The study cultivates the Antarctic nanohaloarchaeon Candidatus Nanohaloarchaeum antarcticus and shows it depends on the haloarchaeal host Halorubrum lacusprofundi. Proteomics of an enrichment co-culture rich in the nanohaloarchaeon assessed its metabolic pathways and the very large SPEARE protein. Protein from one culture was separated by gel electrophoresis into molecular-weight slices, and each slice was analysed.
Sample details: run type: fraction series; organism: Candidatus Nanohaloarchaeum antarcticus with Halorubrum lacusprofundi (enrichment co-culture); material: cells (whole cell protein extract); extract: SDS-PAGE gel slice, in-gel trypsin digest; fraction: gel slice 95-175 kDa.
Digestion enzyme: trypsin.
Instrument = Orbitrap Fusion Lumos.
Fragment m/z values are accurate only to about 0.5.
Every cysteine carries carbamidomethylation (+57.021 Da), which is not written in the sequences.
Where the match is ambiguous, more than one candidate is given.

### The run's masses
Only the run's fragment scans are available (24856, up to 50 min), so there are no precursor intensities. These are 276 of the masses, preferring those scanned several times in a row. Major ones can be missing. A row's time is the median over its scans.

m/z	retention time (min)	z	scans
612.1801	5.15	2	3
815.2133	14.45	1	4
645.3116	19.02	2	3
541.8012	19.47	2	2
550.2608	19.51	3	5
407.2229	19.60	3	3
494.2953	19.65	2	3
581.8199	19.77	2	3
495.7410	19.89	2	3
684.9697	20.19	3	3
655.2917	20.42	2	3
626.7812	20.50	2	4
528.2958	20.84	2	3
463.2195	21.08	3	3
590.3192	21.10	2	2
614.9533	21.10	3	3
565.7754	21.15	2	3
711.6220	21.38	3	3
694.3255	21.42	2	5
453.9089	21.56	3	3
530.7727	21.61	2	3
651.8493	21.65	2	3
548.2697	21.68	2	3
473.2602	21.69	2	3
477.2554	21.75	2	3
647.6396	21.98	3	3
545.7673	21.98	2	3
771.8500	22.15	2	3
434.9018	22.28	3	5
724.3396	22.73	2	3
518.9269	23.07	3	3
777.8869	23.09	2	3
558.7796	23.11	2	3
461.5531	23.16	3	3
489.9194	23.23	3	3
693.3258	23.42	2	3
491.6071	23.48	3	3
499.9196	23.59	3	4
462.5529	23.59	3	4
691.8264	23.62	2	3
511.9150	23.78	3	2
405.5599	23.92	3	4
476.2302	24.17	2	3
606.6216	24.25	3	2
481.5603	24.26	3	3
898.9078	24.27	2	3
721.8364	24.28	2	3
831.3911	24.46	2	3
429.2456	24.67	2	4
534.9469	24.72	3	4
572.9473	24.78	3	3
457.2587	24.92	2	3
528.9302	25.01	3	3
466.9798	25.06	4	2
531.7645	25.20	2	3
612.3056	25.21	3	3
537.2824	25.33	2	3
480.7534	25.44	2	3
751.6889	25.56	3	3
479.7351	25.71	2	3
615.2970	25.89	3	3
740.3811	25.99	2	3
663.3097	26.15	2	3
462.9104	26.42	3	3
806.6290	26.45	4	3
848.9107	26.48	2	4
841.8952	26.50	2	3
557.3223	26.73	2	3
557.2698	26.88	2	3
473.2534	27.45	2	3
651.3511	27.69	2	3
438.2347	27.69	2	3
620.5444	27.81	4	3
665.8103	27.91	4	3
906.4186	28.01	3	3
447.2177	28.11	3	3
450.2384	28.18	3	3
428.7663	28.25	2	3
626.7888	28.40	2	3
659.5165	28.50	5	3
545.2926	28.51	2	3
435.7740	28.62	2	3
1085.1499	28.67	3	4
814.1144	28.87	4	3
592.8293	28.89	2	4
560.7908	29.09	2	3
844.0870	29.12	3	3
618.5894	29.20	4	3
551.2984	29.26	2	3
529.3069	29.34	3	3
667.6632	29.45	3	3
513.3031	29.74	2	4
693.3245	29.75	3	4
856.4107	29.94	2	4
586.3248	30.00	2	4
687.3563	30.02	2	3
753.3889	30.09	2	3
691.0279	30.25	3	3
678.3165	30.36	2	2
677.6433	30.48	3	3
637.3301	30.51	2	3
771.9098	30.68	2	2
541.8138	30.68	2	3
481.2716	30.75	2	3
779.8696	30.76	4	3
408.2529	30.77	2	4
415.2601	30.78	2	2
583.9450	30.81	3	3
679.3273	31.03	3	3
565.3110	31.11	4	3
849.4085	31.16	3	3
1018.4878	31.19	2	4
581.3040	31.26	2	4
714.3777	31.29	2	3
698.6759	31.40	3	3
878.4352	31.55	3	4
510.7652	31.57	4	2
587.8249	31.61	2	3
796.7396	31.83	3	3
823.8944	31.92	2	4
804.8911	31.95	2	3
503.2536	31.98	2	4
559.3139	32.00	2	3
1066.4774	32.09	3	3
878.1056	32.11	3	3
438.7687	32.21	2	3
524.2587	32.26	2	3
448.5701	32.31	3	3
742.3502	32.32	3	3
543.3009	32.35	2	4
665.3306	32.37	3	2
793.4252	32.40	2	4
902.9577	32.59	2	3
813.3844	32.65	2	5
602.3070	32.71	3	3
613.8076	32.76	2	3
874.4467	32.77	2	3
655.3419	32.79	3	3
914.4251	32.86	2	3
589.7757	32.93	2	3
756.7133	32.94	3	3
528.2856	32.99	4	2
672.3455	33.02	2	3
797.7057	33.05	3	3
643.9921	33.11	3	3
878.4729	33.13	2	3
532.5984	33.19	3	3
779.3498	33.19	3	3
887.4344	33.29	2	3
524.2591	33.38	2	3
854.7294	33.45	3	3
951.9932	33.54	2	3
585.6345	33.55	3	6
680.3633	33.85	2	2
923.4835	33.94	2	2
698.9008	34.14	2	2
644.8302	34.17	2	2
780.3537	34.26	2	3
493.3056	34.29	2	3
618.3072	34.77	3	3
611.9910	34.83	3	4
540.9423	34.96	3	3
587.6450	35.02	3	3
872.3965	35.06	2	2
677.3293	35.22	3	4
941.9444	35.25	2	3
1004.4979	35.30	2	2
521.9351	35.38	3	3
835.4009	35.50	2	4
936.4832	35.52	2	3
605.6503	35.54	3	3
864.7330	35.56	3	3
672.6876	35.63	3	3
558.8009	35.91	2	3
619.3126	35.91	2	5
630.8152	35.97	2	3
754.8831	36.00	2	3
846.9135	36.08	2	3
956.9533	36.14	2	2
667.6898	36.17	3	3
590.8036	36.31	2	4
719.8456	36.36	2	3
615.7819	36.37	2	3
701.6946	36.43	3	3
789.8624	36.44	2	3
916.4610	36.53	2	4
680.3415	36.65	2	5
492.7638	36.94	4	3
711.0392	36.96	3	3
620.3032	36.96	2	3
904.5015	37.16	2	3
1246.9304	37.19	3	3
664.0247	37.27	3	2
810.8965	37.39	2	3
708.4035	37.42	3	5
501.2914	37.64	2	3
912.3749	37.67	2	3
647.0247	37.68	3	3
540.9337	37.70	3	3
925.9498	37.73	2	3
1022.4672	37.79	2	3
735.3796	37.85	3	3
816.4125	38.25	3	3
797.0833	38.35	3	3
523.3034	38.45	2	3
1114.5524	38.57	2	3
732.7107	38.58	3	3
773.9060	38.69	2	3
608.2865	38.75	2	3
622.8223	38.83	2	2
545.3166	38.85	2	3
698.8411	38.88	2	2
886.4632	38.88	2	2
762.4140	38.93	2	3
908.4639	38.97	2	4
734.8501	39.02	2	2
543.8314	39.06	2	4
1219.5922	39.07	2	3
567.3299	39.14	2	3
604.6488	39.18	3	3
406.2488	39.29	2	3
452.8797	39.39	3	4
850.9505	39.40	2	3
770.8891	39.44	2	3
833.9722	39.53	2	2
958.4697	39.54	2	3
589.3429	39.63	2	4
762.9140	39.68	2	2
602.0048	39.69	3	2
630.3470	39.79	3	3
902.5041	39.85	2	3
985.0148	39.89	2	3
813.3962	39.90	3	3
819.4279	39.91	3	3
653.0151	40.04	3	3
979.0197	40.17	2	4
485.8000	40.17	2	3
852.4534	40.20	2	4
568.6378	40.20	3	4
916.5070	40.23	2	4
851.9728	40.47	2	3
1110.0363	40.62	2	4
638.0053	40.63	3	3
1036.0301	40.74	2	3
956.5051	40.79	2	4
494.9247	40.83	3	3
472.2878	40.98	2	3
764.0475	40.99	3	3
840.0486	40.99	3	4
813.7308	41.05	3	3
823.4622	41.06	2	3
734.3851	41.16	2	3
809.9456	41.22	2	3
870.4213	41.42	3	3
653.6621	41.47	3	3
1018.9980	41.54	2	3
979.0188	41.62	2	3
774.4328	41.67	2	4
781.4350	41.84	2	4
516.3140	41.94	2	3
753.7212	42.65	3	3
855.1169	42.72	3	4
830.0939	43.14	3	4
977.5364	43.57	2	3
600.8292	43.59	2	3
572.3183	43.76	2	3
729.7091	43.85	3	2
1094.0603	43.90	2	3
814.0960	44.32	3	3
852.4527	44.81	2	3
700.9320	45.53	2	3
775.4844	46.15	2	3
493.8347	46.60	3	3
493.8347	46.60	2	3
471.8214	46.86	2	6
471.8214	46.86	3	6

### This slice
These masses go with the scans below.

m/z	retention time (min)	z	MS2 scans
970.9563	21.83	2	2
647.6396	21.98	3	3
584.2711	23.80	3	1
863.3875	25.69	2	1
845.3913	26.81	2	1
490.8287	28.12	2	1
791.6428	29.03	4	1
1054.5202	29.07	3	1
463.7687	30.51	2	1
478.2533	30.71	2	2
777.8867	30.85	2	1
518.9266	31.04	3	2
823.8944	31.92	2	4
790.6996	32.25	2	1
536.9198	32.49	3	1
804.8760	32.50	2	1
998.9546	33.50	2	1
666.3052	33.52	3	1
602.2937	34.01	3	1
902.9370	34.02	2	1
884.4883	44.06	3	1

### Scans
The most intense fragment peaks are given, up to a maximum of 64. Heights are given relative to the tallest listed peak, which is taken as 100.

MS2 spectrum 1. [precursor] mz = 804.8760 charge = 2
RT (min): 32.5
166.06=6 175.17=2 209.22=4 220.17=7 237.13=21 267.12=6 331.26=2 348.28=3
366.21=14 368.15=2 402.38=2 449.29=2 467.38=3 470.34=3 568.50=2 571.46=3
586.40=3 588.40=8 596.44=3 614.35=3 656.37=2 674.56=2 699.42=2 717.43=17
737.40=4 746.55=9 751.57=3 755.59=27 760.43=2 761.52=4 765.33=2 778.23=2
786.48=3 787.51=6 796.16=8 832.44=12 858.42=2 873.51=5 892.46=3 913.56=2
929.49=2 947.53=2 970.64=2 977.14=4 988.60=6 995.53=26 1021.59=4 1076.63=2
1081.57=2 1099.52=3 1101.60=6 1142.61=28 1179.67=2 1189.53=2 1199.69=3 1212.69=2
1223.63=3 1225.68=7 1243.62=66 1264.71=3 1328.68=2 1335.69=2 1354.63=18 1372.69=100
Assignments:
- 175.17: y1
- 209.22: a2
- 237.13: b2
- 331.26: y3
- 348.28: b3-H2O
- 366.21: b3
- 402.38: y4
- 449.29: b4-H2O
- 467.38: b4
- 586.40: a5
- 588.40: y5
- 596.44: b5-H2O
- 614.35: b5
- 699.42: y6-H2O
- 717.43: y6
- 746.55: y12-H2O++
- 755.59: y12++
- 832.44: y7
- 892.46: b7
- 995.53: y8
- 1021.59: b8
- 1142.61: y9
- 1189.53: b9-H2O
- 1225.68: y10-H2O
- 1243.62: y10
- 1335.69: b11
- 1354.63: y11-H2O
- 1372.69: y11
Interpretation: VHETFYDEWAGVR (confidence 99%)

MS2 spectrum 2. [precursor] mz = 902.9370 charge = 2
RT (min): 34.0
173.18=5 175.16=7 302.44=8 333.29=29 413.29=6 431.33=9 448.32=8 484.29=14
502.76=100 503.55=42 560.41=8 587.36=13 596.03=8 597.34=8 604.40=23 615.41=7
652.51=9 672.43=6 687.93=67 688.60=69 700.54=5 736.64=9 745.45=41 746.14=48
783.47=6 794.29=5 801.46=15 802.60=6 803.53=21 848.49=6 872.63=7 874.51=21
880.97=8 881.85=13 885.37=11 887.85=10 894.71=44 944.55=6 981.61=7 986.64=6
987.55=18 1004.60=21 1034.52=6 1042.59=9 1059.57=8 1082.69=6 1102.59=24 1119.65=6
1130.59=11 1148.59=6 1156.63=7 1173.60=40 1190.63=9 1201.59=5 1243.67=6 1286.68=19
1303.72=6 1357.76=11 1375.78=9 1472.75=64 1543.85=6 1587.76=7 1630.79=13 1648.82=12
Assignments:
- 173.18: a2
- 175.16: y1
- 333.29: y3
- 413.29: b4-H2O
- 431.33: b4
- 448.32: y4
- 484.29: b5-H2O
- 502.76: y9++
- 560.41: y10++
- 587.36: a6 or y5-NH3
- 596.03: y11++
- 597.34: b6-H2O
- 604.40: y5
- 615.41: b6
- 652.51: y12++
- 687.93: y13++
- 745.45: y14++
- 783.47: b8-H2O
- 801.46: b8
- 802.60: b8 isotope
- 874.51: y8-NH3
- 986.64: y9-H2O
- 987.55: y9-NH3
- 1004.60: y9
- 1102.59: y10-NH3
- 1119.65: y10
- 1173.60: y11-NH3 or a12
- 1190.63: y11
- 1201.59: b12
- 1286.68: y12-NH3
- 1303.72: y12
- 1357.76: b13
- 1472.75: b14
- 1543.85: b15
- 1587.76: y15-NH3
- 1630.79: b16
Interpretation: SLDDALADLATDRDASR (confidence 99%)

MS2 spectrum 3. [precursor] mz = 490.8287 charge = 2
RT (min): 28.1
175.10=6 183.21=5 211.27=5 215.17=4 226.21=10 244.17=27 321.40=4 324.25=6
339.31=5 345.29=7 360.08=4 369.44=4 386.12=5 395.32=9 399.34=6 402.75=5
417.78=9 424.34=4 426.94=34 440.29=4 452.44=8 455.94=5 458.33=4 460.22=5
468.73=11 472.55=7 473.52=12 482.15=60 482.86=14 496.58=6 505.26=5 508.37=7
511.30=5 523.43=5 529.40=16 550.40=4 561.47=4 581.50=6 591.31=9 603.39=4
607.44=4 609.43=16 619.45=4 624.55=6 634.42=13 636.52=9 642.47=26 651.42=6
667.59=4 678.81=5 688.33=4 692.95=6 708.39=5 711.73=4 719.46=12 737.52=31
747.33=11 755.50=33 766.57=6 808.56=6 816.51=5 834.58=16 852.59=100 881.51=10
Assignments:
- 226.21: b2
- 244.17: y2
- 339.31: b3
- 345.29: y3
- 417.78: b8++ or y8-H2O++
- 424.34: a4
- 426.94: y8++
- 440.29: y4-H2O
- 452.44: b4
- 458.33: y4
- 482.15: precursor-H2O++
- 511.30: y5-H2O
- 523.43: b5
- 529.40: y5
- 619.45: b6-NH3
- 636.52: b6
- 642.47: y6
- 719.46: b7-H2O
- 737.52: b7
- 755.50: y7
- 816.51: b8-H2O
- 834.58: b8
- 852.59: y8
Interpretation: KPLIALTPK (confidence 99%)

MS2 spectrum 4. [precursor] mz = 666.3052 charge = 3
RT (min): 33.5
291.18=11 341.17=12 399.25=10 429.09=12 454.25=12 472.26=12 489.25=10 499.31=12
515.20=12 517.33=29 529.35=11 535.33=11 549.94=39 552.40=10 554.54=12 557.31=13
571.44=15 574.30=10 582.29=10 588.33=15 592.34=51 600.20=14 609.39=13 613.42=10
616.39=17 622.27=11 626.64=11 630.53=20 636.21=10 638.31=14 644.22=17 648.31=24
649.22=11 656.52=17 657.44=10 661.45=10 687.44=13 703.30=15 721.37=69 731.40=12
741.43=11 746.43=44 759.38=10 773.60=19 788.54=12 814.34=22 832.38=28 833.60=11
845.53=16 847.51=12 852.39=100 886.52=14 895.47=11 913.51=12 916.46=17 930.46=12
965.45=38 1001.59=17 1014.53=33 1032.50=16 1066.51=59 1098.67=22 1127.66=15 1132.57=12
Assignments:
- 291.18: y3
- 489.25: a6
- 535.33: y5
- 574.30: y6-H2O or y11-H2O++
- 588.33: a7
- 592.34: y6
- 616.39: b7
- 721.37: y7
- 731.40: b8
- 832.38: b9
- 852.39: y8
- 913.51: b10-H2O
- 965.45: y9
- 1014.53: b11-H2O
- 1032.50: b11
- 1066.51: y10
Interpretation: SGESGVVDTVTLMEGEDGSK (confidence 99%)

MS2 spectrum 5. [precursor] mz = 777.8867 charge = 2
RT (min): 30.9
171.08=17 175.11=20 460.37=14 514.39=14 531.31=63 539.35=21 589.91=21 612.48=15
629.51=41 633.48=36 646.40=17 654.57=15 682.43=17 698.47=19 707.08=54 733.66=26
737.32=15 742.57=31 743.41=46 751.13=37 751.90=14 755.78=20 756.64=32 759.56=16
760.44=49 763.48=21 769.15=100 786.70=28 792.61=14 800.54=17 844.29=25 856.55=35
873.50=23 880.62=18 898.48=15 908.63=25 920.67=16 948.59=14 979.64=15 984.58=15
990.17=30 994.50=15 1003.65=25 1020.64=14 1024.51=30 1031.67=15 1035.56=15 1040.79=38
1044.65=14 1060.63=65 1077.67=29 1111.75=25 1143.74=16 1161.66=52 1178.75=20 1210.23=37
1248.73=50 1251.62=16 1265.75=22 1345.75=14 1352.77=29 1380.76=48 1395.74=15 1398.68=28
Assignments:
- 175.11: y1
- 460.37: y3
- 514.39: y4-NH3
- 531.31: y4
- 539.35: y9++
- 589.91: y10++
- 633.48: y11++
- 646.40: y5
- 682.43: b7
- 707.08: y12++
- 742.57: y13++
- 743.41: y6-NH3
- 760.44: y6
- 769.15: precursor-H2O++
- 873.50: y7
- 1020.64: y8
- 1024.51: b10
- 1077.67: y9
- 1161.66: y10-NH3
- 1178.75: y10
- 1251.62: b12
- 1265.75: y11
- 1380.76: b13
- 1395.74: y12-NH3
Interpretation: AAFSTGFLNDARER (confidence 99%)

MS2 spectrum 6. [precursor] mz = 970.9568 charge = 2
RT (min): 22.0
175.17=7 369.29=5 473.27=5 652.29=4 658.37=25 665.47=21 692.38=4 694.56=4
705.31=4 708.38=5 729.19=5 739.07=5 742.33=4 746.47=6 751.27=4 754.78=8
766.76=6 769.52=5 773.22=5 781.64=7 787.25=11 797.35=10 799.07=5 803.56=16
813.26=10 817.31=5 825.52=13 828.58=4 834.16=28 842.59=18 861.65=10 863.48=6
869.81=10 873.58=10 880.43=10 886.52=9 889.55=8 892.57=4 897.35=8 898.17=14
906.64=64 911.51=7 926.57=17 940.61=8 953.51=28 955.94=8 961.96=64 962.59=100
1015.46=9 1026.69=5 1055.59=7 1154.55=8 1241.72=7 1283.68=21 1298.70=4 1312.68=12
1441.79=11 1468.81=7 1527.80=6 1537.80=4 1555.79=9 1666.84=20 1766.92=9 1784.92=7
Assignments:
- 175.17: y1
- 369.29: y3-NH3
- 473.27: y4
- 658.37: y6
- 665.47: y12++ or b6-H2O
- 742.33: a7
- 787.25: y7
- 842.59: y15++
- 886.52: y8
- 906.64: y16++
- 926.57: b8
- 961.96: precursor-H2O++
- 1015.46: y9
- 1055.59: b9
- 1154.55: b10
- 1241.72: y11-NH3
- 1283.68: b11
- 1312.68: y12-NH3 or a12
- 1441.79: y13-NH3
- 1468.81: b13
- 1527.80: a14
- 1537.80: b14-H2O
- 1555.79: b14
- 1666.84: y15-NH3
- 1766.92: b16
Interpretation: EQPQEASREVEGQSPNR (confidence 99%)

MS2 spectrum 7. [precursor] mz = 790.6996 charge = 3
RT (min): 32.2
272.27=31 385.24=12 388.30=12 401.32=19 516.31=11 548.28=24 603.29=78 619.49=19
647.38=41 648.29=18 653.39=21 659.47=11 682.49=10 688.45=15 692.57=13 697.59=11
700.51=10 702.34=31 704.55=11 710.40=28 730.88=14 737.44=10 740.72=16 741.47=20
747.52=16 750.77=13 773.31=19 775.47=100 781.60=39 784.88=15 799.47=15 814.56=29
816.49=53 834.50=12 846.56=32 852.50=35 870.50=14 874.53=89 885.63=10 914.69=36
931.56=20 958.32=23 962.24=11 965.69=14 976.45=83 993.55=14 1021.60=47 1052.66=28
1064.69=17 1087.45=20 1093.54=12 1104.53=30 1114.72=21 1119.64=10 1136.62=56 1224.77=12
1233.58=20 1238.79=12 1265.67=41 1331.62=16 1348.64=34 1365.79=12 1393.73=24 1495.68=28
Assignments:
- 272.27: y2
- 385.24: b3
- 388.30: b6++
- 401.32: y3
- 516.31: y4
- 548.28: b4
- 603.29: y5
- 647.38: b5
- 648.29: b5 isotope
- 688.45: b11-H2O++
- 697.59: b11++
- 702.34: y6
- 775.47: b6
- 799.47: y7-NH3
- 816.49: y7
- 834.50: b13++
- 846.56: a7
- 874.53: b7
- 976.45: y8
- 1021.60: b8
- 1087.45: y9-NH3
- 1104.53: y9
- 1119.64: b9-NH3
- 1136.62: b9
- 1233.58: y10
- 1265.67: b10
- 1331.62: y11-NH3
- 1348.64: y11
- 1393.73: b11
- 1495.68: y12
Interpretation: RIDYVQVFDEQCNVSDEPR via the M+1 peak (confidence 99%)

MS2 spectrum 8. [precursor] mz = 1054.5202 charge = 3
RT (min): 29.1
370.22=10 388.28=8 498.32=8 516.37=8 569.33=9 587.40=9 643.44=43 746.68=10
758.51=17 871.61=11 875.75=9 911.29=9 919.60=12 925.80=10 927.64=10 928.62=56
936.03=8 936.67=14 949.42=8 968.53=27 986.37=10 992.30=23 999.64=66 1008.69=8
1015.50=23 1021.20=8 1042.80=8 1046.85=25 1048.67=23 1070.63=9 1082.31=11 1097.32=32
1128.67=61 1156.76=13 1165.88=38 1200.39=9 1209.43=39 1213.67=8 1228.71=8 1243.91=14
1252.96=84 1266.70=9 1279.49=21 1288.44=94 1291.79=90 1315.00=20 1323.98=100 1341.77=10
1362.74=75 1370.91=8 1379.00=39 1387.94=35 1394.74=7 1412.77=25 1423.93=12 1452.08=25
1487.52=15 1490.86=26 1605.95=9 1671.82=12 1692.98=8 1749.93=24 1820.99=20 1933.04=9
Assignments:
- 370.22: b5-H2O or y3-NH3
- 388.28: b5
- 498.32: b6-H2O or y5-NH3
- 516.37: b6
- 569.33: b7-H2O
- 587.40: b7
- 643.44: y6
- 758.51: y7
- 871.61: y8
- 875.75: y17++
- 911.29: y18++
- 925.80: y28+++ or b30+++
- 928.62: y9
- 936.03: b21++
- 949.42: y29+++
- 968.53: y30+++
- 999.64: y10
- 1008.69: b22-H2O++
- 1021.20: y32+++
- 1046.85: y21++
- 1048.67: precursor-H2O+++
- 1070.63: b12
- 1082.31: b23++
- 1097.32: y22++
- 1128.67: y11
- 1156.76: y23-H2O++
- 1165.88: y23++
- 1200.39: y24-H2O++
- 1209.43: y24++
- 1228.71: b14
- 1243.91: y25-H2O++
- 1252.96: y25++
- 1288.44: y26++
- 1291.79: y12
- 1323.98: y27++
- 1341.77: b15
- 1362.74: y13
- 1387.94: y28++
- 1394.74: b16-H2O
- 1412.77: b16
- 1452.08: y30++
- 1487.52: y31++
- 1490.86: y14
- 1605.95: y15
- 1671.82: b19
- 1692.98: y16
- 1749.93: y17
- 1820.99: y18
Interpretation: TSAGAQAASSHTGTLAGSDKAYEAGLDQAGVIR (confidence 99%)

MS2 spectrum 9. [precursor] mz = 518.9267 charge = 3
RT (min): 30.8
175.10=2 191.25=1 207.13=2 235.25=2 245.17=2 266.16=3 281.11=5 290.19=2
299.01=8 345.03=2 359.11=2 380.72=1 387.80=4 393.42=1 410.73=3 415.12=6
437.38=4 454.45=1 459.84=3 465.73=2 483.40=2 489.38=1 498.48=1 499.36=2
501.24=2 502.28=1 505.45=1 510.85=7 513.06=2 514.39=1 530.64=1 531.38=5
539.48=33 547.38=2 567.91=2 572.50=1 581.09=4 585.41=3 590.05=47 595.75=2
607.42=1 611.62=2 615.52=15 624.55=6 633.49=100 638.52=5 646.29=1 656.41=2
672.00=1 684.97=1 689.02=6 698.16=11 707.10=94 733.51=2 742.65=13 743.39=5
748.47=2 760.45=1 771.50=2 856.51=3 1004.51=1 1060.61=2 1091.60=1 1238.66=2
The same neutral mass as scan 5, at another charge and at about the same time. The peaks in common include that scan's y1, y4, y9++, y10++, y11++, y12++ and y13++.
Assignments:
- 175.10: y1
- 266.16: y4++
- 359.11: b4-H2O
- 437.38: y7++
- 510.85: y8++
- 531.38: y4
- 539.48: y9++
- 590.05: y10++
- 624.55: y11-H2O++
- 633.49: y11++
- 698.16: y12-H2O++
- 707.10: y12++
- 742.65: y13++
- 743.39: y6-NH3
- 856.51: y7-NH3
- 1060.61: y9-NH3
Interpretation: AAFSTGFLNDARER (confidence 99%)

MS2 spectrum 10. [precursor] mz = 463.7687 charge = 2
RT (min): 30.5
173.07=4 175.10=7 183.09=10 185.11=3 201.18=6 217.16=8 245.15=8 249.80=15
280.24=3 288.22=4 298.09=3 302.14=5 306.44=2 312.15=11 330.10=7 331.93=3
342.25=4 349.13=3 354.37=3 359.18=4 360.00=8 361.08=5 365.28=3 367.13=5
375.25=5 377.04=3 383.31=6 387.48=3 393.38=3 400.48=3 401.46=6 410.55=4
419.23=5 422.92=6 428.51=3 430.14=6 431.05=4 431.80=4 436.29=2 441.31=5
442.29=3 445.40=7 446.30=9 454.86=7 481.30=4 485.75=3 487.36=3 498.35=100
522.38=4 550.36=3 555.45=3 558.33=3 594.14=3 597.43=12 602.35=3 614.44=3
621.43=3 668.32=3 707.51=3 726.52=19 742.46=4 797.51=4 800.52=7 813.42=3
Assignments:
- 173.07: a2
- 175.10: y1
- 183.09: b2-H2O
- 201.18: b2
- 249.80: y4++
- 288.22: y2
- 302.14: a3
- 312.15: b3-H2O
- 330.10: b3
- 383.31: y3-H2O
- 481.30: y4-NH3
- 498.35: y4
- 597.43: y5
- 621.43: b6-H2O
- 726.52: y6
- 797.51: y7
Interpretation: EAEVPILR (confidence 99%)

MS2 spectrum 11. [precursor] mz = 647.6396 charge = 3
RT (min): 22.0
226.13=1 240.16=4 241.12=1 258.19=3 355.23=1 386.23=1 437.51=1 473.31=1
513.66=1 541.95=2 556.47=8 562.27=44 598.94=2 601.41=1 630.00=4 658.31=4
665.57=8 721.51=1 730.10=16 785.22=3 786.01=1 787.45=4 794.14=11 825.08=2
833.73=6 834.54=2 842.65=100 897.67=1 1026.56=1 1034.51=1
The same neutral mass as scan 6, in a different charge state and at about the same time. Recurring here: scan 6's y6, y7 and y15++.
Assignments:
- 240.16: b2-H2O
- 258.19: b2
- 355.23: b3
- 562.27: y15+++
- 630.00: y11++
- 658.31: y6
- 665.57: y12++
- 730.10: y13++
- 787.45: y7
- 794.14: y14++
- 842.65: y15++
Interpretation: EQPQEASREVEGQSPNR (confidence 99%)

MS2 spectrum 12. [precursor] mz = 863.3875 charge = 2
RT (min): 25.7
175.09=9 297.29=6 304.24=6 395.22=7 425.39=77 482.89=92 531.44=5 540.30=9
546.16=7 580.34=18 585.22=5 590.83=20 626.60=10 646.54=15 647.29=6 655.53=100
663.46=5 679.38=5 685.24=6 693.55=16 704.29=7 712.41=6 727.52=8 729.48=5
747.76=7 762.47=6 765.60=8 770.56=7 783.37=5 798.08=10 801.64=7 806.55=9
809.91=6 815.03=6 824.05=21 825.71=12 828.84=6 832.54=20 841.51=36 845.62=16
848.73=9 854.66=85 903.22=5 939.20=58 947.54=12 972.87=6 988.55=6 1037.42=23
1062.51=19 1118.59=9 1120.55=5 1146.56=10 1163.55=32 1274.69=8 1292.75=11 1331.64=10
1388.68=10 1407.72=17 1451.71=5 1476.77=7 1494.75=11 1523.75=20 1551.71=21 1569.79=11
Assignments:
- 175.09: y1
- 395.22: y3
- 425.39: y7++
- 482.89: y8++
- 531.44: y9-H2O++
- 540.30: y9++
- 546.16: b5
- 580.34: y5
- 590.83: y10++
- 646.54: y11-H2O++
- 647.29: b6
- 655.53: y11++
- 693.55: y6
- 762.47: b7
- 798.08: y14-H2O++
- 832.54: y7-NH3
- 854.66: precursor-H2O++
- 947.54: y8-NH3
- 1062.51: y9-NH3
- 1118.59: a10
- 1146.56: b10
- 1163.55: y10-NH3
- 1292.75: y11-NH3
- 1331.64: b12
- 1388.68: b13
- 1407.72: y12-NH3
- 1494.75: y13-NH3
- 1523.75: a14
- 1551.71: b14
Interpretation: [+42.0106]-ATSDETDDRIGQGYR (confidence 99%)

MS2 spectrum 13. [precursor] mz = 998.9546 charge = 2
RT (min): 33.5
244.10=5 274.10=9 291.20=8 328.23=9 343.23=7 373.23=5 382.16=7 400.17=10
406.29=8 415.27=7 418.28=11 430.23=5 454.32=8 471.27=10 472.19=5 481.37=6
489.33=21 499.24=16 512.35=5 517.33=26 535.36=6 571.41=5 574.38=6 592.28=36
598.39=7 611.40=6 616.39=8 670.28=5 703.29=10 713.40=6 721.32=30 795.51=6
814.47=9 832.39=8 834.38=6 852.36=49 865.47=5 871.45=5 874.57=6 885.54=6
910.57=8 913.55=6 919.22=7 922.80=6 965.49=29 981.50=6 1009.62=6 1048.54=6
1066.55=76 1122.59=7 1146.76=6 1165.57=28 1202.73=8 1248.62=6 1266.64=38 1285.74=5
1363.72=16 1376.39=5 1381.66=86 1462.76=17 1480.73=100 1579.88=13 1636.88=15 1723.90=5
Same neutral mass as scan 4, in a different charge state and at about the same time. The peaks in common include that scan's b9, y3, y5, y6, y7, y8, y9 and y10.
Assignments:
- 274.10: b3
- 291.20: y3
- 343.23: b4-H2O
- 400.17: b5-H2O
- 406.29: y4
- 418.28: b5
- 489.33: a6
- 499.24: b6-H2O
- 517.33: b6
- 535.36: y5
- 592.28: y6
- 598.39: b7-H2O
- 616.39: b7
- 703.29: a8 or y7-H2O
- 713.40: b8-H2O
- 721.32: y7
- 814.47: b9-H2O
- 832.39: b9
- 834.38: y8-H2O
- 852.36: y8
- 913.55: b10-H2O
- 965.49: y9
- 1048.54: y10-H2O
- 1066.55: y10
- 1165.57: y11
- 1266.64: y12
- 1363.72: y13-H2O
- 1381.66: y13
- 1462.76: b15
- 1480.73: y14
- 1579.88: y15
- 1636.88: y16
- 1723.90: y17
Interpretation: SGESGVVDTVTLMEGEDGSK (confidence 99%)

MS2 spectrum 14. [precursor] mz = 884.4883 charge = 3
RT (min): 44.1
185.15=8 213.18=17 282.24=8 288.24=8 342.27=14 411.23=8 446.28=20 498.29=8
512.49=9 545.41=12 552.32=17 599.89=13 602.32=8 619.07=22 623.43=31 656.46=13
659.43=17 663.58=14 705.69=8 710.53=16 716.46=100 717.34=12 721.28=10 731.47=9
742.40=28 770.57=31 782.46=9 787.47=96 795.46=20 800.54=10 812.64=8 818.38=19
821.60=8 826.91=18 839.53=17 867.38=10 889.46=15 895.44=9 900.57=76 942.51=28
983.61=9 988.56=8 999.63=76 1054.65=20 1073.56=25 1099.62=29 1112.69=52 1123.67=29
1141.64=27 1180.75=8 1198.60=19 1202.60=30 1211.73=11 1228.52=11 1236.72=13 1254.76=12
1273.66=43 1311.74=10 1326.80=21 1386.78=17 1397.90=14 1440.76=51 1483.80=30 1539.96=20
Assignments:
- 185.15: a2
- 213.18: b2
- 342.27: b3
- 446.28: y4
- 545.41: y5
- 552.32: b5
- 619.07: b13-H2O++
- 623.43: b6
- 659.43: y6
- 663.58: b14++
- 710.53: b7
- 716.46: y7
- 717.34: y7 isotope
- 721.28: b15++
- 770.57: b16++
- 787.47: y8
- 821.60: b8-H2O
- 826.91: b17++
- 839.53: b8
- 900.57: y9
- 983.61: b10
- 999.63: y10
- 1112.69: y11
- 1141.64: b12
- 1211.73: y12
- 1236.72: b13-H2O
- 1254.76: b13
- 1326.80: y13
- 1397.90: y14
- 1440.76: b15
- 1539.96: b16
Interpretation: VLEPIASESGASIADVIVLAGNVGIEK (confidence 99%)

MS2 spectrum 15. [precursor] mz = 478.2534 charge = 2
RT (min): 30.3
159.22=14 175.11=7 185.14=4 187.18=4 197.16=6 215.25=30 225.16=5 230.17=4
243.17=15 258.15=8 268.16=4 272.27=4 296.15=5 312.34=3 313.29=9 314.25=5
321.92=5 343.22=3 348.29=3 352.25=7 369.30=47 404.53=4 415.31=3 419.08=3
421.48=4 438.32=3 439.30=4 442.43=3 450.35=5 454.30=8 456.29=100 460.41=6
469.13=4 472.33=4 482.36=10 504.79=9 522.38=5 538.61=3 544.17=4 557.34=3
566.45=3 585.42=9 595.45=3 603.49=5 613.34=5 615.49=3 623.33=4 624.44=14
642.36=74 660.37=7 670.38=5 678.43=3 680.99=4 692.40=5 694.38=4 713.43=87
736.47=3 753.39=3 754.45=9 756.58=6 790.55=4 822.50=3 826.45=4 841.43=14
Assignments:
- 159.22: Imm-W
- 175.11: y1
- 215.25: a2
- 225.16: b2-H2O
- 243.17: b2
- 272.27: y2
- 296.15: b3-H2O
- 314.25: b3
- 352.25: y3-NH3
- 369.30: y3
- 438.32: y4-H2O
- 439.30: y4-NH3
- 456.29: y4
- 472.33: a4
- 482.36: b4-H2O
- 624.44: y5-H2O
- 642.36: y5
- 713.43: y6
- 753.39: a7
- 826.45: y7
Interpretation: ELAWSPPR (confidence 99%)

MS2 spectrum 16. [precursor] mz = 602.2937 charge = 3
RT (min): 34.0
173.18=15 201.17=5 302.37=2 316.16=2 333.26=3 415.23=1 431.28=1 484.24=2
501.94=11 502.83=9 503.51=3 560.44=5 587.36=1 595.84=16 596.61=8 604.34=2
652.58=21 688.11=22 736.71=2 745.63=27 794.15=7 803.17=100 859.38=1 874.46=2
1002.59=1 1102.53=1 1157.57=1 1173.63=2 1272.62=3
The same neutral mass as scan 2, at another charge and at about the same time. Shared peaks include scan 2's y3, y5, y10++, y11++, y12++, y13++ and y14++.
Assignments:
- 173.18: a2
- 201.17: b2
- 333.26: y3
- 560.44: y10++
- 595.84: y11++
- 604.34: y5
- 652.58: y12++
- 688.11: y13++
- 745.63: y14++
- 794.15: y15-H2O++
- 803.17: y15++
Interpretation: SLDDALADLATDRDASR (confidence 99%)

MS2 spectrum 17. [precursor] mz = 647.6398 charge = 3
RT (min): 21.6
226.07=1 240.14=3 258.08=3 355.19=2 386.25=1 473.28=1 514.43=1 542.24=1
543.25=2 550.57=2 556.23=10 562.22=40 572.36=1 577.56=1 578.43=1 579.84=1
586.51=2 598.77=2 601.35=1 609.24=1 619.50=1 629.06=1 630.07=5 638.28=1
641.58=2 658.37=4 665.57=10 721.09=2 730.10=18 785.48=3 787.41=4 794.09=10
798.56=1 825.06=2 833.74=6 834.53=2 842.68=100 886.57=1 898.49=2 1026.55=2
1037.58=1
Same precursor as scan 11 and at about the same time. The peaks in common include that scan's y6, y7, y11++, y12++, y13++, y14++, y15++ and y15+++.
Assignments:
- 240.14: b2-H2O
- 258.08: b2
- 556.23: y15-H2O+++
- 562.22: y15+++
- 586.51: y10++
- 630.07: y11++
- 658.37: y6
- 665.57: y12++
- 721.09: y13-H2O++
- 730.10: y13++
- 787.41: y7
- 794.09: y14++
- 842.68: y15++
Interpretation: EQPQEASREVEGQSPNR (confidence 99%)

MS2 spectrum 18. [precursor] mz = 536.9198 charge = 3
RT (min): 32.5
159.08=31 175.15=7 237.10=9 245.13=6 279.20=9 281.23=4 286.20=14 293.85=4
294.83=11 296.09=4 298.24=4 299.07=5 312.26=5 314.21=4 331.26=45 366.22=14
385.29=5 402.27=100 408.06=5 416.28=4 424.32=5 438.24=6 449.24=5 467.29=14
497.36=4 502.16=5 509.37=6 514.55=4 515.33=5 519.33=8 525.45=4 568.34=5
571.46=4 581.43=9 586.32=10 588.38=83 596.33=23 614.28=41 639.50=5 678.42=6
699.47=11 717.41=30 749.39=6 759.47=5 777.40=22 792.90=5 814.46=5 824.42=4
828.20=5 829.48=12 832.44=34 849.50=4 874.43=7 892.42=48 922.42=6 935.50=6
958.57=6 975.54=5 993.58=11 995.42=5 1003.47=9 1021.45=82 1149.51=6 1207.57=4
Same neutral mass as scan 1, at another charge and at about the same time. The peaks in common include that scan's b8, y1, y3, y4, y5, y6, y7 and y8.
Assignments:
- 159.08: Imm-W
- 175.15: y1
- 237.10: b2
- 294.83: y5++
- 314.21: y3-NH3
- 331.26: y3
- 366.22: b3
- 385.29: y4-NH3
- 402.27: y4
- 449.24: b4-H2O
- 467.29: b4
- 586.32: a5
- 588.38: y5
- 596.33: b5-H2O
- 614.28: b5
- 699.47: y6-H2O
- 717.41: y6
- 759.47: b6-H2O
- 777.40: b6
- 814.46: y7-H2O
- 832.44: y7
- 874.43: b7-H2O
- 892.42: b7
- 995.42: y8
- 1003.47: b8-H2O
- 1021.45: b8
- 1207.57: b9
Interpretation: VHETFYDEWAGVR (confidence 99%)

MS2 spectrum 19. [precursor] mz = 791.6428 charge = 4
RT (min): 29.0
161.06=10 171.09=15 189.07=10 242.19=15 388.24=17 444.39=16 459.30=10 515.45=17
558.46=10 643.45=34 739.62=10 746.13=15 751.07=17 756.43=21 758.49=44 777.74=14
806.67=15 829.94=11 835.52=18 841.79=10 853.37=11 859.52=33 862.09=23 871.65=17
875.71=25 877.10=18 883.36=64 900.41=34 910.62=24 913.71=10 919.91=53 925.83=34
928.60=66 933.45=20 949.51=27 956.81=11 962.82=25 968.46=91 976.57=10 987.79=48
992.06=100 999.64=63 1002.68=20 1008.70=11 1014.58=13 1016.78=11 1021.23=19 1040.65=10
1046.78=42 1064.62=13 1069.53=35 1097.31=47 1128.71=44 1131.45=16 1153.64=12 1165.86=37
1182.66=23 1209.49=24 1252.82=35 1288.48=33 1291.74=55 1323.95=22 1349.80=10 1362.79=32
Assignments:
- 161.06: a2
- 171.09: b2-H2O
- 189.07: b2
- 242.19: b3-H2O
- 388.24: b5
- 444.39: y4
- 515.45: y5
- 643.45: y6
- 746.13: y14++
- 758.49: y7
- 777.74: y23+++
- 806.67: y24+++
- 835.52: y25+++
- 859.52: y26+++
- 871.65: y8
- 875.71: y17++
- 900.41: b20++
- 910.62: y9-H2O
- 925.83: y28+++ or b30+++
- 928.60: y9
- 949.51: y29+++
- 968.46: y30+++
- 992.06: y31+++
- 999.64: y10
- 1008.70: b22-H2O++
- 1021.23: y32+++
- 1046.78: y21++
- 1097.31: y22++
- 1128.71: y11
- 1165.86: y23++
- 1209.49: y24++
- 1252.82: y25++
- 1288.48: y26++
- 1291.74: y12
- 1323.95: y27++
- 1362.79: y13
Interpretation: TSAGAQAASSHTGTLAGSDKAYEAGLDQAGVIR via the M+2 peak (confidence 99%)

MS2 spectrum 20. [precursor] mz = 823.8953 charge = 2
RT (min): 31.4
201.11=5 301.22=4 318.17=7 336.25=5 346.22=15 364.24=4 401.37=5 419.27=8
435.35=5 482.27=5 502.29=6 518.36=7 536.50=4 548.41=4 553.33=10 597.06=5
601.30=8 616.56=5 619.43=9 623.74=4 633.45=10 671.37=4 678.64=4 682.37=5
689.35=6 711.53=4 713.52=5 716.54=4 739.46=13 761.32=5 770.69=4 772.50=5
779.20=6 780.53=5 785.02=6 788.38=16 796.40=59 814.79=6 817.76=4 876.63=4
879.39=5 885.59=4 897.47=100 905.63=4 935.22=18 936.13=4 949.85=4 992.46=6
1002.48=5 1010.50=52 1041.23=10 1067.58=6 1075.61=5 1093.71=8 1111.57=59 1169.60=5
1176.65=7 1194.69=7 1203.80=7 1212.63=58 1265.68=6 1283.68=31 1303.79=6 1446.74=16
Assignments:
- 201.11: b2
- 318.17: y2-NH3
- 336.25: a3
- 346.22: b3-H2O
- 364.24: b3
- 435.35: b4
- 482.27: y3
- 518.36: b5-H2O
- 553.33: y4
- 619.43: b6-H2O
- 633.45: y12-H2O++
- 682.37: y5
- 739.46: y6
- 796.40: y7
- 879.39: y8-H2O
- 897.47: y8
- 992.46: y9-H2O
- 1010.50: y9
- 1093.71: y10-H2O
- 1111.57: y10
- 1194.69: y11-H2O
- 1212.63: y11
- 1265.68: y12-H2O
- 1283.68: y12
- 1446.74: y13
Interpretation: VTYATTLTGGEAFCR (confidence 99%)

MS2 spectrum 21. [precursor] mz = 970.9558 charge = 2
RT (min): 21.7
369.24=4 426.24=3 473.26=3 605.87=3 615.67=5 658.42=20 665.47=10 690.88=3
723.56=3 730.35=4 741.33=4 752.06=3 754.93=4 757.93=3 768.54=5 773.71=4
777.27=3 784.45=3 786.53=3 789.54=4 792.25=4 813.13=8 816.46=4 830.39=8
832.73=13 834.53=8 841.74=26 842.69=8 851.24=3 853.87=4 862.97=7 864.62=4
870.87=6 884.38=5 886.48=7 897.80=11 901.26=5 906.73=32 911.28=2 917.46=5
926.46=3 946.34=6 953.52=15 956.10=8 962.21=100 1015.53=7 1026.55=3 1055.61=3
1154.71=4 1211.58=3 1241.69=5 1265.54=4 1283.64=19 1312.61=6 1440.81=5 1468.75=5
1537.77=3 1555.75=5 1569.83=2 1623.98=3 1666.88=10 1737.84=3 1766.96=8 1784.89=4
The same precursor as scan 6 and at about the same time. Shared peaks include that scan's b13, b14, b16, y4, y6, y8, y9 and y16++.
Assignments:
- 369.24: y3-NH3
- 473.26: y4
- 658.42: y6
- 665.47: y12++ or b6-H2O
- 886.48: y8
- 906.73: y16++
- 926.46: b8
- 962.21: precursor-H2O++
- 1015.53: y9
- 1055.61: b9
- 1241.69: y11-NH3
- 1265.54: b11-H2O
- 1283.64: b11
- 1468.75: b13
- 1537.77: b14-H2O
- 1555.75: b14
- 1569.83: y14-NH3
- 1666.88: y15-NH3
- 1766.96: b16
Interpretation: EQPQEASREVEGQSPNR (confidence 99%)

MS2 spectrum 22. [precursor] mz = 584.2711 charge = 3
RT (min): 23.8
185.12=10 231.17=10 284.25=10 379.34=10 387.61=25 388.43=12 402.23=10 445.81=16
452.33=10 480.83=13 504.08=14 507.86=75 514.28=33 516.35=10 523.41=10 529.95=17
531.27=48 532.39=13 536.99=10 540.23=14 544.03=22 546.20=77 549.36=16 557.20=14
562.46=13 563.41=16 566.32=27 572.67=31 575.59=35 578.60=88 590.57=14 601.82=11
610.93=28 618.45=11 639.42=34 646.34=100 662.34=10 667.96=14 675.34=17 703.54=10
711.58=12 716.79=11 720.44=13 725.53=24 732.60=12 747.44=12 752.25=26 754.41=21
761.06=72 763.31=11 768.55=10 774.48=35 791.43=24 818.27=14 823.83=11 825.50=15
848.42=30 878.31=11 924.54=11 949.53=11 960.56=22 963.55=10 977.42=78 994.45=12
Assignments:
- 231.17: b2
- 402.23: y3
- 452.33: y7++
- 514.28: y4-NH3
- 516.35: y9++
- 531.27: y4
- 532.39: y4 isotope
- 546.20: y14+++
- 578.60: precursor-H2O+++
- 601.82: b11-H2O++
- 610.93: b11++
- 646.34: y5
- 667.96: y11++
- 675.34: b12++
- 720.44: b6
- 725.53: y12++
- 732.60: b13++
- 761.06: y13++
- 774.48: y6
- 791.43: b7
- 848.42: b8
- 960.56: y8
- 977.42: b9
Interpretation: DDADRFAGEKDENLR (confidence 99%)

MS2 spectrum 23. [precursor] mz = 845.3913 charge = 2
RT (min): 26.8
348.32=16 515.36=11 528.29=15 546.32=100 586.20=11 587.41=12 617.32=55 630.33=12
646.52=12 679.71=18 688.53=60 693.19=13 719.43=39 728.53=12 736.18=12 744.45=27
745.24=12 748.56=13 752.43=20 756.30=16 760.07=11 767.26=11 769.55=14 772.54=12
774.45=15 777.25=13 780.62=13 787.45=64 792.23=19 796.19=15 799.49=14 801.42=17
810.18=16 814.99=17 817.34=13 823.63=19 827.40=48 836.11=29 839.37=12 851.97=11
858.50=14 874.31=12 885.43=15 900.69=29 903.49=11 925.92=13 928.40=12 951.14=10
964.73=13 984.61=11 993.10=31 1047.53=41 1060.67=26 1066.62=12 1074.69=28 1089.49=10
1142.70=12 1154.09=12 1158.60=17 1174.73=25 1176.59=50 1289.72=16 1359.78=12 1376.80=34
Assignments:
- 348.32: y4
- 546.32: y6
- 617.32: y7
- 630.33: b6
- 688.53: y8
- 769.55: y9-H2O
- 787.45: y9
- 796.19: y16++
- 885.43: b8-H2O
- 900.69: y10
- 903.49: b8
- 984.61: b9-H2O
- 1060.67: y11
- 1174.73: y12
Interpretation: VDDGENCLVAAPTGSGK (confidence 99%)

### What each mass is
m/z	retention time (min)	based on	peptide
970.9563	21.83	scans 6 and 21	EQPQEASREVEGQSPNR
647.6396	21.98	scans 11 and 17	EQPQEASREVEGQSPNR
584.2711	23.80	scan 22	DDADRFAGEKDENLR
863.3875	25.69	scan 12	[+42.0106]-ATSDETDDRIGQGYR
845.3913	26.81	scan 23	VDDGENCLVAAPTGSGK
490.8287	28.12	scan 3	KPLIALTPK
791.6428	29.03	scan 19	TSAGAQAASSHTGTLAGSDKAYEAGLDQAGVIR via the M+2 peak
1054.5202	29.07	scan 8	TSAGAQAASSHTGTLAGSDKAYEAGLDQAGVIR
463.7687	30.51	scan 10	EAEVPILR
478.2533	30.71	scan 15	ELAWSPPR
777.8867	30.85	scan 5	AAFSTGFLNDARER
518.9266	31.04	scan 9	AAFSTGFLNDARER
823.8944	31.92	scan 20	VTYATTLTGGEAFCR
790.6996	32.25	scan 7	RIDYVQVFDEQCNVSDEPR via the M+1 peak
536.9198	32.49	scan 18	VHETFYDEWAGVR
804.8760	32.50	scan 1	VHETFYDEWAGVR
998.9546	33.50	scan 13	SGESGVVDTVTLMEGEDGSK
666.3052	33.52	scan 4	SGESGVVDTVTLMEGEDGSK
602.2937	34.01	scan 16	SLDDALADLATDRDASR
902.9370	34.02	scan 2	SLDDALADLATDRDASR
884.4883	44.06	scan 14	VLEPIASESGASIADVIVLAGNVGIEK